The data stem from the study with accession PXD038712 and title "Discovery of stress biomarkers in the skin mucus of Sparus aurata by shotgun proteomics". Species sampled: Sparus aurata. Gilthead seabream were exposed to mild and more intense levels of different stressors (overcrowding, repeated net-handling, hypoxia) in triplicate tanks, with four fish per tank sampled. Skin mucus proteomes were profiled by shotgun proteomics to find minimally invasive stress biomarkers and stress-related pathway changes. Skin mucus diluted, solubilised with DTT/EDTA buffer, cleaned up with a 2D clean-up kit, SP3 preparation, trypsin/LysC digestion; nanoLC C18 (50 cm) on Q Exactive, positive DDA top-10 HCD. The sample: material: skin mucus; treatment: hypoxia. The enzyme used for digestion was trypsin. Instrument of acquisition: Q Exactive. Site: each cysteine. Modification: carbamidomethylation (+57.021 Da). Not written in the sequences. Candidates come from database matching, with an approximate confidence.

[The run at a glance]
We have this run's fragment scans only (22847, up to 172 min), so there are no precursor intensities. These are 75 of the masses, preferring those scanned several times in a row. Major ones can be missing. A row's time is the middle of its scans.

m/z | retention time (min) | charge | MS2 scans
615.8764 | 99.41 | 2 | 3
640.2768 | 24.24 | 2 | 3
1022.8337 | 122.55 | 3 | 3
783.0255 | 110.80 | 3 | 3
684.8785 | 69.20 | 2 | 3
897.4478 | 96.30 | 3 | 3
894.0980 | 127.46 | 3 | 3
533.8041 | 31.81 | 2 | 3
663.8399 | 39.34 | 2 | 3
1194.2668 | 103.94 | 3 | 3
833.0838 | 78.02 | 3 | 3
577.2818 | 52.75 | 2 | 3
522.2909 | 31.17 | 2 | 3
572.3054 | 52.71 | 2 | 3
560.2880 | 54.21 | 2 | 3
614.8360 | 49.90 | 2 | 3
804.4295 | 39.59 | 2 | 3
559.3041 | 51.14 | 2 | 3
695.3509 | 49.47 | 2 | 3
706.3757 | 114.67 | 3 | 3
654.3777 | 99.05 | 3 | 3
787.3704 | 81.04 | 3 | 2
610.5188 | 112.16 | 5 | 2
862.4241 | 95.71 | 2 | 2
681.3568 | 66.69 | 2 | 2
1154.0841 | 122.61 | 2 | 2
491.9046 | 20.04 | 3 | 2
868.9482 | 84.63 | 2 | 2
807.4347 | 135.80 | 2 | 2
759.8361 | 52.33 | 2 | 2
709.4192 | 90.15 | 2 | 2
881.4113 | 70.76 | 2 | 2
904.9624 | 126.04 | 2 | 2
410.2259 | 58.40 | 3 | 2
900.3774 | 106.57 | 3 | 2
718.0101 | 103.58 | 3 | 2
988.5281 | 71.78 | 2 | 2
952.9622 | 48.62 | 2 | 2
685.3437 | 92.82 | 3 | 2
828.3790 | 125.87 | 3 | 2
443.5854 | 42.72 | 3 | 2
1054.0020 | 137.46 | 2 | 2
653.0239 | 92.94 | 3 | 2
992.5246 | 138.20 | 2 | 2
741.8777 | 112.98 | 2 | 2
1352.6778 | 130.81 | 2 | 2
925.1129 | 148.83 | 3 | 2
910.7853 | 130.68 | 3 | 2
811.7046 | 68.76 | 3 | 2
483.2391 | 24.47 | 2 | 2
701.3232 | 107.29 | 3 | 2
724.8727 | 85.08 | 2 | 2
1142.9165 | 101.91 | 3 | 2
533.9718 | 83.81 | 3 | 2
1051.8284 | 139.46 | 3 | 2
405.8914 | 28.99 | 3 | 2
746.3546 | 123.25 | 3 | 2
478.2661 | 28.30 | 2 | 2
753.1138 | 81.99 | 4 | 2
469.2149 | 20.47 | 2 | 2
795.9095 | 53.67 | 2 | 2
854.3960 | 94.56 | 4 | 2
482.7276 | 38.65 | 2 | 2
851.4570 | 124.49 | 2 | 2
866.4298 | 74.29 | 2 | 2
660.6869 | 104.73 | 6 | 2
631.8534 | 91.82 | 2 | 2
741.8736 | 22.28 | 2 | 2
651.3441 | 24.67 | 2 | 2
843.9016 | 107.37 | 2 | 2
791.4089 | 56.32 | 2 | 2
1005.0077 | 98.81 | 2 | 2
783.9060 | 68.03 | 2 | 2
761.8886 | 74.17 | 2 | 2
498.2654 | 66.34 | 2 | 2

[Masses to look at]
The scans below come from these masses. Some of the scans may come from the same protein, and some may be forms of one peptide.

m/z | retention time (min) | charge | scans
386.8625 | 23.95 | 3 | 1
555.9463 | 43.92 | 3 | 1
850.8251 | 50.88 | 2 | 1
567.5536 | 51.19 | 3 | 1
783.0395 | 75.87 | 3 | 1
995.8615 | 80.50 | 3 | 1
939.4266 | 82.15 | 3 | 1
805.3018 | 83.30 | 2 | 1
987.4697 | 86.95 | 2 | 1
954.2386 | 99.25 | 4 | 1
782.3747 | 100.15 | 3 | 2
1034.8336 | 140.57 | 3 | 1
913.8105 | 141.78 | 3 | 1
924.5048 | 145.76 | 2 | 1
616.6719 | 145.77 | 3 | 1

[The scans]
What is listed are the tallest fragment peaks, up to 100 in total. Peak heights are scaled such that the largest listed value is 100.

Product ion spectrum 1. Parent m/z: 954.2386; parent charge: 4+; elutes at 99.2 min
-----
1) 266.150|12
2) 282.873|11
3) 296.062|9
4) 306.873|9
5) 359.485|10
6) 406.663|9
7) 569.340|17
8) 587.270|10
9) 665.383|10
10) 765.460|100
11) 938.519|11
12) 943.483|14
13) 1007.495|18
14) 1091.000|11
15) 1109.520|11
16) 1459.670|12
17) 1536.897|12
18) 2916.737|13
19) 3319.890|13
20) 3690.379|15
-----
Plausible peptides:
1. QDWDQRQTIQCAVTHAAGNPPAVTFQKPVPPISR - 60%
Source protein: Ig-like domain-containing protein (A0A671USN8), if the peptide is right
Identified fragments: int(PPA) = 266.150, b6-NH3++ = 406.663, y5 = 569.340, y7 = 765.460, y18++ = 938.519, b19++ = 1091.000, y14 = 1536.897

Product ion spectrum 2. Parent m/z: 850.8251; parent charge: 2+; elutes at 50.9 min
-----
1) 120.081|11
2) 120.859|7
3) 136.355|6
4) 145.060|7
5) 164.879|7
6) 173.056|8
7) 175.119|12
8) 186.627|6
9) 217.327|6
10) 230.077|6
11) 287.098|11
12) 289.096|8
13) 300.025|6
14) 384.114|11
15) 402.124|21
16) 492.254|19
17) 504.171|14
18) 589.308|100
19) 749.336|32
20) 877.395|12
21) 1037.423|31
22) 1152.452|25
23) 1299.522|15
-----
Plausible peptides:
1. DGNDFDCQCPPGYR - 99%
Source protein: trypsin (LOC115596837, A0A671WY39)
Identified fragments: F immonium = 120.081, a2 = 145.060, b2 = 173.056, y1 = 175.119, int(ND) = 230.077, b3 = 287.098, int(CQ) = 289.096, b4-H2O = 384.114, b4 = 402.124, y4 = 492.254, y5 = 589.308, y6 = 749.336, y7 = 877.395, y8 = 1037.423, y9 = 1152.452, y10 = 1299.522

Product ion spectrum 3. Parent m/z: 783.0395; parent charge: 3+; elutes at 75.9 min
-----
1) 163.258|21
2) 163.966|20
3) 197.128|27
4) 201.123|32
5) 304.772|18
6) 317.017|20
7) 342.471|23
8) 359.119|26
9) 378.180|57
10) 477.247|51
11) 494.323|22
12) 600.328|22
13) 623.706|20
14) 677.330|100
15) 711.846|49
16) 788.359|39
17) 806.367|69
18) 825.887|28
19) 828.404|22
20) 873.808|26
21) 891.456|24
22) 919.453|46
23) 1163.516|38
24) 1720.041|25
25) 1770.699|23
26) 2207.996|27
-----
Plausible peptides:
1. IKSPDEASIDQDELEAEVCAK - 90%
Source protein: Alpha-2-macroglobulin bait region domain-containing protein (LOC115568978, A0A671UBV1)
Identified fragments: y2-NH3 = 201.123, int(DQD) = 359.119, y3 = 378.180, y4 = 477.247, y6 = 677.330, y7-H2O = 788.359, y7 = 806.367, b8 = 828.404, y8 = 919.453, y10 = 1163.516

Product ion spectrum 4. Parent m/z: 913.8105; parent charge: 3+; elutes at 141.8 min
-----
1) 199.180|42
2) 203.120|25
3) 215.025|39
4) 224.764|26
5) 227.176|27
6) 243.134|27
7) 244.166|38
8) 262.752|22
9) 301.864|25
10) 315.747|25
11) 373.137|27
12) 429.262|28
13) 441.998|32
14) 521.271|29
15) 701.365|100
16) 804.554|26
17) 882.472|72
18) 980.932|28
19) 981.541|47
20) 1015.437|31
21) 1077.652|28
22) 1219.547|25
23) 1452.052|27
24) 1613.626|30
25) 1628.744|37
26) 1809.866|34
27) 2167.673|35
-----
Plausible peptides:
1. LLEGVLHAPENDWGNLVYVVNYPK - 90%
Source protein: a variant or close relative of TAR DNA-binding protein 43 (TARDBP, A0A671WC67)
Identified fragments: a2 = 199.180, b2 = 227.176, y2 = 244.166, y4 = 521.271, y7 = 882.472, y8 = 981.541, y15 = 1809.866

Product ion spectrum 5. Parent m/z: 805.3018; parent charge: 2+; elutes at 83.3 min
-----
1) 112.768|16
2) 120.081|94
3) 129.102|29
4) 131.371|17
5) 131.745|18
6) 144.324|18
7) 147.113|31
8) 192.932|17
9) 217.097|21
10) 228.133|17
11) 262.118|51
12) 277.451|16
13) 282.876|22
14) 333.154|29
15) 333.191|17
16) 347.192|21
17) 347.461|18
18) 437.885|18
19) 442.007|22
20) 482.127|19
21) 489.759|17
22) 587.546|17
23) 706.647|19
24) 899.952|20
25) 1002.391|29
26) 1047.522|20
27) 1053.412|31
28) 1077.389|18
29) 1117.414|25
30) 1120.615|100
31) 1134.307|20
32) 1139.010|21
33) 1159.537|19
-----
Plausible peptides:
1. FNACDFDDMM[Oxidation]AEK - 55%
2. FNACDFDDM[Oxidation]MAEK - 45%
The doubt is over which residue is modified.
Source protein: Ribosomal protein L10 (RPL10L, A0A671XXB7)
Identified fragments under the best match: F immonium = 120.081, y1-H2O = 129.102, y1 = 147.113, b2 = 262.118, b3 = 333.154, y3 = 347.192, y8 = 1002.391, y9-CH4SO = 1053.412, y9 = 1117.414

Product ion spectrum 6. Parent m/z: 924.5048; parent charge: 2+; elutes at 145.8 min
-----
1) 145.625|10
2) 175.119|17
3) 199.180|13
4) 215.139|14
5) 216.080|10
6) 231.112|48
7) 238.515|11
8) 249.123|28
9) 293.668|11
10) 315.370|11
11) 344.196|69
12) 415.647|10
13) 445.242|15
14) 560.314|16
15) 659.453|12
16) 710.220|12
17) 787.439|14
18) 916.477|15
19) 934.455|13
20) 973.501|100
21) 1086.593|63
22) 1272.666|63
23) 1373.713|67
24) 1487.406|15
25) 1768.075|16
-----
Plausible peptides:
1. FTLITWIGENISGLQR - 99%
Source protein: Coactosin-like protein (COTL1, A0A671UQZ4)
Identified fragments: y1 = 175.119, int(TL) = 215.139, b2-H2O = 231.112, b2 = 249.123, b3-H2O = 344.196, y5 = 560.314, y7 = 787.439, y8 = 916.477, y9 = 973.501, y10 = 1086.593, y11 = 1272.666, y12 = 1373.713

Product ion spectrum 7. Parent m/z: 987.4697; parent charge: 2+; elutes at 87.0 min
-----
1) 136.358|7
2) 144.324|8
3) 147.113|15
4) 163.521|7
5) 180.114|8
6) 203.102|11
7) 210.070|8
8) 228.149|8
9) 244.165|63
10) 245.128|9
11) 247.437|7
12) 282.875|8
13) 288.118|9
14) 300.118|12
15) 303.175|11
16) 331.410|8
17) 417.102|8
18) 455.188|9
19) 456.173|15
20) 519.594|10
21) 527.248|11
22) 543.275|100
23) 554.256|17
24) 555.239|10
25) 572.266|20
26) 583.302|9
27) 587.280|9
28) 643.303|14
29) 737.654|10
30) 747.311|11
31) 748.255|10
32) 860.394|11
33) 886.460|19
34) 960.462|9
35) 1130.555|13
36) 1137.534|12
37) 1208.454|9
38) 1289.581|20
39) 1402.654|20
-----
Plausible peptides:
1. TEGANVLCGGEPFVPSDPK - 90%
Source protein: Aldehyde dehydrogenase 9 family, member A1a, tandem duplicate 1 (ALDH9A1, A0A671UY79)
Identified fragments: y1 = 147.113, a2 = 203.102, y2 = 244.165, int(PF) = 245.128, b3 = 288.118, int(PSD) = 300.118, b5-H2O = 455.188, b5-NH3 = 456.173, y5 = 543.275, b6-H2O = 554.256, b6-NH3 = 555.239, b6 = 572.266, int(PFVPSD) = 643.303, y8 = 886.460, y12 = 1289.581, y13 = 1402.654

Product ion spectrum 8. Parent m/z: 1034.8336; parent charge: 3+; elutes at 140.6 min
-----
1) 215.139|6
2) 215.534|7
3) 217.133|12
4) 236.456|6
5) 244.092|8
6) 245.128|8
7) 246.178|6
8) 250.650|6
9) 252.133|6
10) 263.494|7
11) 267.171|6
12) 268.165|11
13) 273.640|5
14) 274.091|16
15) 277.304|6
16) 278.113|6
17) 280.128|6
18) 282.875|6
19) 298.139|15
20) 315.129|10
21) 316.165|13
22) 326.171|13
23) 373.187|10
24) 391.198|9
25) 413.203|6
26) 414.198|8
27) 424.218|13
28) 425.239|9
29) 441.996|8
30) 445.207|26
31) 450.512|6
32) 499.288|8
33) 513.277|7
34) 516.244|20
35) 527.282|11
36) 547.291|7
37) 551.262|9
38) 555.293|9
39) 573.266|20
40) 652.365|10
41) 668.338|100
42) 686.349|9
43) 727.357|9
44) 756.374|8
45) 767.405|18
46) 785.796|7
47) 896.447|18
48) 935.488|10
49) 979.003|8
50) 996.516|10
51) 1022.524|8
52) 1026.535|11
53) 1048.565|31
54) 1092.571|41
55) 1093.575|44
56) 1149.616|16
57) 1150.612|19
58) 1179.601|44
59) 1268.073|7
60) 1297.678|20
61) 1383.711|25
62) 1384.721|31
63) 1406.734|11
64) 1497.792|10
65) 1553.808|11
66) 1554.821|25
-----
Plausible peptides:
1. VAENLEAGTCFINNYNISPVEVPFGGYK - 90%
Source protein: Aldehyde dehydrogenase 9 family, member A1a, tandem duplicate 1 (ALDH9A1, A0A671UY79)
Identified fragments: int(GGY) = 278.113, int(AEN) = 315.129, int(PVE) = 326.171, int(YNI) = 391.198, int(SPVE) = 413.203, b4 = 414.198, y4 = 424.218, int(PVEV) = 425.239, a5 = 499.288, b5 = 527.282, y6 = 668.338, b7 = 727.357, y7 = 767.405, y8 = 896.447, y10 = 1092.571, y10 13C = 1093.575, y11 = 1179.601, y13 = 1406.734

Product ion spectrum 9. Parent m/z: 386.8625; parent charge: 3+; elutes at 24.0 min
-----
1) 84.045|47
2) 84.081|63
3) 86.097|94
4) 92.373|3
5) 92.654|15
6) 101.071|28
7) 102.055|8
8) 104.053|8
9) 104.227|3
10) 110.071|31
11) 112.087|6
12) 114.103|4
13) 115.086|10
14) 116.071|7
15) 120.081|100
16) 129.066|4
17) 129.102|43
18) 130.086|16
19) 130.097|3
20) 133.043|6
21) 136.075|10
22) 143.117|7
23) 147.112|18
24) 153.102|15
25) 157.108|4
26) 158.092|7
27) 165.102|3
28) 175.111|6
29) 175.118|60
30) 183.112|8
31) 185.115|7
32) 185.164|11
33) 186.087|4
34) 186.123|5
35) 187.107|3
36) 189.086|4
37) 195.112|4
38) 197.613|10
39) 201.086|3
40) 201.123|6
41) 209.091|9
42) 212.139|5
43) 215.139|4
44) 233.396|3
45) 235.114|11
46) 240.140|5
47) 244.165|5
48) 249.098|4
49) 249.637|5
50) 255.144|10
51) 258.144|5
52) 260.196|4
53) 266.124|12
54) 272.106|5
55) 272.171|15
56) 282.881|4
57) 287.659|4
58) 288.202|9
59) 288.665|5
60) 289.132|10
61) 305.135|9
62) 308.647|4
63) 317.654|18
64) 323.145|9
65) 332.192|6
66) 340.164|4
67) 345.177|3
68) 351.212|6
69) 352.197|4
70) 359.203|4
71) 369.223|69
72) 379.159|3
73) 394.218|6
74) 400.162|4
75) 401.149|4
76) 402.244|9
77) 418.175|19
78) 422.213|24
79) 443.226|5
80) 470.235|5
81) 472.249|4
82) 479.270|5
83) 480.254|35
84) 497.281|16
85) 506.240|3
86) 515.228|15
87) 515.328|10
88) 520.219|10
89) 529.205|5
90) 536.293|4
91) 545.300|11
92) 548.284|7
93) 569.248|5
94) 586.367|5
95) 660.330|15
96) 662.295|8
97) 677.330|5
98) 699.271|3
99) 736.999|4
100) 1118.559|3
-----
Plausible peptides:
1. CKEPFQPPR - 98%
Source protein: trypsin (LOC115596837, A0A671WY39)
Identified fragments: E-H2O immonium = 84.045, K-NH3 immonium = 84.081, Q immonium = 101.071, E immonium = 102.055, R-NH3 immonium = 112.087, F immonium = 120.081, a1 = 133.043, y1-H2O = 157.108, y1-NH3 = 158.092, y1 = 175.118, y3++ = 185.115, y2-NH3 = 255.144, b2-NH3 = 272.106, y2 = 272.171, b2 = 289.132, y3-H2O = 351.212, y3-NH3 = 352.197, y3 = 369.223, b3-H2O = 400.162, b3-NH3 = 401.149, b3 = 418.175, int(PFQP) = 470.235, y4-H2O = 479.270, y4-NH3 = 480.254, y4 = 497.281, b4 = 515.228, b5 = 662.295

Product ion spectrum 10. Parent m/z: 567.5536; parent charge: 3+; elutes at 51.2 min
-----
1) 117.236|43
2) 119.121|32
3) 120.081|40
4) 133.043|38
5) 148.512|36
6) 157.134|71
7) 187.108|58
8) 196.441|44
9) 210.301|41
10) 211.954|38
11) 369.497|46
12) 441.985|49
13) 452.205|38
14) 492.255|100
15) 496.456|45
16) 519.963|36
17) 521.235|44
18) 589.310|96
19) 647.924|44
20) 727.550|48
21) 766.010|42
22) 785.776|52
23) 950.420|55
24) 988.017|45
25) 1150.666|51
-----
Plausible peptides:
1. DGNDFDCQCPPGYR - 60%
Source protein: trypsin (LOC115596837, A0A671WY39), if the peptide is right
Identified fragments: F immonium = 120.081, C(cam) immonium = 133.043, y4 = 492.255, y5 = 589.310

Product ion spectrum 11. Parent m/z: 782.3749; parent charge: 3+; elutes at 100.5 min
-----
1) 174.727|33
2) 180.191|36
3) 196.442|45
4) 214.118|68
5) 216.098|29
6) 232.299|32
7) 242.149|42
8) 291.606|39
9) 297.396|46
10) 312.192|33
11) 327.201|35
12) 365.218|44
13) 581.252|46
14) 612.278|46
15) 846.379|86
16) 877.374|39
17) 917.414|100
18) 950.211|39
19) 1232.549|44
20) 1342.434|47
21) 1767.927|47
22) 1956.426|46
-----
Plausible peptides:
1. LPTLSVSASSGGENQASFSCFAK - 60%
Source protein: Ig-like domain-containing protein (A0A671USN8), if the peptide is right
Identified fragments: b3 = 312.192, y3 = 365.218, y5 = 612.278, y7 = 846.379, y8 = 917.414

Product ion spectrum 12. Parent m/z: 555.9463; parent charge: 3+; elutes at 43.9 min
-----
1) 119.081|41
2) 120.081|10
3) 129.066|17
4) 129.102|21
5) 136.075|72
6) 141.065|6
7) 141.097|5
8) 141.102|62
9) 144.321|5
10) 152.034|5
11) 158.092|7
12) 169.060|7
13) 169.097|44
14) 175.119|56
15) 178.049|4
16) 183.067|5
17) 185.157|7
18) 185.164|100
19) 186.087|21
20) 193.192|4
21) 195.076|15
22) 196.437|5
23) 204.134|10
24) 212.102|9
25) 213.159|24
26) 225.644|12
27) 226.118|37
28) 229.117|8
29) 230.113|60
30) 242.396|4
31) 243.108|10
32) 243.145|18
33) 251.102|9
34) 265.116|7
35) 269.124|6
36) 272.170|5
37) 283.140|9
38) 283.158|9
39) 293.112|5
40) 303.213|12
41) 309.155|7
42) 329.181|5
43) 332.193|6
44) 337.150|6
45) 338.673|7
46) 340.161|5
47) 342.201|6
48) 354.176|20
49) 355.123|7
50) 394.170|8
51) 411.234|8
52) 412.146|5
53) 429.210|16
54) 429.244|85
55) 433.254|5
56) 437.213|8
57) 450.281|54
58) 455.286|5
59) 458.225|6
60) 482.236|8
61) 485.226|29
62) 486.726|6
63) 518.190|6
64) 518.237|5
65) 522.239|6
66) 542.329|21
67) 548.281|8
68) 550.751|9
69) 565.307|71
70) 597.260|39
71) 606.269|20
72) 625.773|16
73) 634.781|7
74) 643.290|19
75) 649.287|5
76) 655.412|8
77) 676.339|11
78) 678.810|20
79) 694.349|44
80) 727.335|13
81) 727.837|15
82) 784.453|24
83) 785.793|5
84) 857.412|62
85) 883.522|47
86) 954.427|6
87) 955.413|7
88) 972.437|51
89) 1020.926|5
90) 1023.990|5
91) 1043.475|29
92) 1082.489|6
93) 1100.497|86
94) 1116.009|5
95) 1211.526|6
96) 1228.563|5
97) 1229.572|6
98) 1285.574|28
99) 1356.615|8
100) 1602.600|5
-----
Plausible peptides:
1. IVPAGQGADYEDFKR - 99%
Source protein: Coactosin-like protein (COTL1, A0A671UQZ4)
Identified fragments: F immonium = 120.081, int(AG) = 129.066, Y immonium = 136.075, int(PA-CO) = 141.102, y1-NH3 = 158.092, int(PA) = 169.097, y1 = 175.119, a2 = 185.164, int(GQ) = 186.087, b2 = 213.159, y3++ = 225.644, int(PAG) = 226.118, int(GQG) = 243.108, int(YE-CO) = 265.116, y4++ = 283.158, int(YE) = 293.112, y2 = 303.213, y5-H2O++ = 338.673, int(PAGQ) = 354.176, y6++ = 429.210, y3-NH3 = 433.254, y3 = 450.281, int(PAGQGA) = 482.236, y13+++ = 485.226, y7++ = 486.726, y8++ = 522.239, y4-NH3 = 548.281, y9++ = 550.751, y4 = 565.307, y10-NH3++ = 606.269, y11-NH3++ = 634.781, y11++ = 643.290, y5-H2O = 676.339, y12++ = 678.810, y5 = 694.349, y13++ = 727.335, y13++ 13C = 727.837, y6 = 857.412, y7-H2O = 954.427, y7-NH3 = 955.413, y7 = 972.437, y8 = 1043.475, y9-H2O = 1082.489, y9 = 1100.497, y10-NH3 = 1211.526, y10 = 1228.563, y10 13C = 1229.572, y11 = 1285.574, y12 = 1356.615
Probably mixed in: TQVEILPQGK/2 at m/z 556.82, with y2 = 204.134, b2 = 230.113, b3 = 329.181, y3 = 332.193, y4 = 429.244, b4 = 458.225, y5 = 542.329, y6 = 655.412, y7 = 784.453, y8 = 883.522

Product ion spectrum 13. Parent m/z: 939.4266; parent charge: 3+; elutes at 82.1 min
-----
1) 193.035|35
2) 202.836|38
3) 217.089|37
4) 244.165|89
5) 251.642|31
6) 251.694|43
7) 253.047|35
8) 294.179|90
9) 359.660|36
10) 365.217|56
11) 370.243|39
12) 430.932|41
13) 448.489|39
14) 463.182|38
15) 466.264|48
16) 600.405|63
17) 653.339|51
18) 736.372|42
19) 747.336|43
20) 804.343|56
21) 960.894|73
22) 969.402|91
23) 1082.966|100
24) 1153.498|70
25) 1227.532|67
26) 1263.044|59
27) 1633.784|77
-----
Plausible peptides:
1. EACREAYNQVRDDNTDINWTAFK - 90%
Source protein: Coactosin-like protein (COTL1, A0A671UQZ4)
Identified fragments: y2 = 294.179, y3 = 365.217, y4 = 466.264, b13++ = 804.343, b16-NH3++ = 960.894, b16++ = 969.402, b18++ = 1082.966

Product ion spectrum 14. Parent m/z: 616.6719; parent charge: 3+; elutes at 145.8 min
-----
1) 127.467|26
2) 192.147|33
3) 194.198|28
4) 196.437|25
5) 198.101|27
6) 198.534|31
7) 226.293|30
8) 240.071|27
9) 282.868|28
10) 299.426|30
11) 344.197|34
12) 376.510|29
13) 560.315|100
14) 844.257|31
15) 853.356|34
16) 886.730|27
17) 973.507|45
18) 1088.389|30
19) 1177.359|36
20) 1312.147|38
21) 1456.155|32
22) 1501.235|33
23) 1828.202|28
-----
Plausible peptides:
1. FTLITWIGENISGLQR - 60%
Source protein: Coactosin-like protein (COTL1, A0A671UQZ4), if the peptide is right
Identified fragments: b3-H2O = 344.197, y5 = 560.315, y9 = 973.507

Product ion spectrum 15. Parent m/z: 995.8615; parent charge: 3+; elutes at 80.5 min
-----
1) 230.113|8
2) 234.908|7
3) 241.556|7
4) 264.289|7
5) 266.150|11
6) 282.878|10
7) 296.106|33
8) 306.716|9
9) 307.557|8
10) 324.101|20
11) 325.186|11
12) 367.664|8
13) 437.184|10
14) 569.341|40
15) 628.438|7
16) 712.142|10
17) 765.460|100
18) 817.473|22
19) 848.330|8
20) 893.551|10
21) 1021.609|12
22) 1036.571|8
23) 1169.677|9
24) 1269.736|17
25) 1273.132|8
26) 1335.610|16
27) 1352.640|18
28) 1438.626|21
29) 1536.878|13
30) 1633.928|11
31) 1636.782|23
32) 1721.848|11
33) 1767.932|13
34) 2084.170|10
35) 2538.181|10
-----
Plausible peptides:
1. QTIQCAVTHAAGNPPAVTFQKPVPPISR - 90%
Source protein: Ig-like domain-containing protein (A0A671USN8)
Identified fragments: b2 = 230.113, int(PPA) = 266.150, b3-H2O = 325.186, y5 = 569.341, y7 = 765.460, y15++ = 817.473, y8 = 893.551, y9 = 1021.609, y11 = 1269.736, b13-NH3 = 1335.610, b13 = 1352.640, y14 = 1536.878, y15 = 1633.928, y20 = 2084.170

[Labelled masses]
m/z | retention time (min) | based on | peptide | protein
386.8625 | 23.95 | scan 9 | CKEPFQPPR | trypsin (A0A671WY39)
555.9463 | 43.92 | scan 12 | IVPAGQGADYEDFKR | COTL1
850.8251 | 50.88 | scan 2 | DGNDFDCQCPPGYR | trypsin (A0A671WY39)
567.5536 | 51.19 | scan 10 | DGNDFDCQCPPGYR (uncertain) | trypsin (A0A671WY39), if the peptide is right
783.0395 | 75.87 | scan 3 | IKSPDEASIDQDELEAEVCAK | Alpha-2-macroglobulin bait region domain-containing protein (A0A671UBV1)
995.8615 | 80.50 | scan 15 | QTIQCAVTHAAGNPPAVTFQKPVPPISR | Ig-like domain-containing protein (A0A671USN8)
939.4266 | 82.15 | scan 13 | EACREAYNQVRDDNTDINWTAFK | COTL1
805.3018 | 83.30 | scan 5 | FNACDFDDMM[Oxidation]AEK (site uncertain) | RPL10L
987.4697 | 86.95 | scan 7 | TEGANVLCGGEPFVPSDPK | ALDH9A1
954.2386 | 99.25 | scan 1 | QDWDQRQTIQCAVTHAAGNPPAVTFQKPVPPISR (uncertain) | Ig-like domain-containing protein (A0A671USN8), if the peptide is right
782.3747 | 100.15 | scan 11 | LPTLSVSASSGGENQASFSCFAK (uncertain) | Ig-like domain-containing protein (A0A671USN8), if the peptide is right
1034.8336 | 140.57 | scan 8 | VAENLEAGTCFINNYNISPVEVPFGGYK | ALDH9A1
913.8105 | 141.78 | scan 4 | LLEGVLHAPENDWGNLVYVVNYPK | a variant or close relative of TARDBP
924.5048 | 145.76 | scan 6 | FTLITWIGENISGLQR | COTL1
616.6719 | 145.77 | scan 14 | FTLITWIGENISGLQR (uncertain) | COTL1, if the peptide is right

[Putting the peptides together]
- Scans 2 and 9: 2 peptides of trypsin (LOC115596837, A0A671WY39). These scans cover residues 151-159 and 180-193 of its 628 residues. Scan 10 may belong here too.
- Scans 6, 12 and 13: 3 peptides of Coactosin-like protein (COTL1, A0A671UQZ4). These scans cover residues 8-30, 36-50 and 76-91 of its 142 residues. Scan 14 may belong here too.
- Scans 7 and 8: 2 peptides of Aldehyde dehydrogenase 9 family, member A1a, tandem duplicate 1 (ALDH9A1, A0A671UY79). These scans cover residues 482-500 and 568-595 of its 628 residues.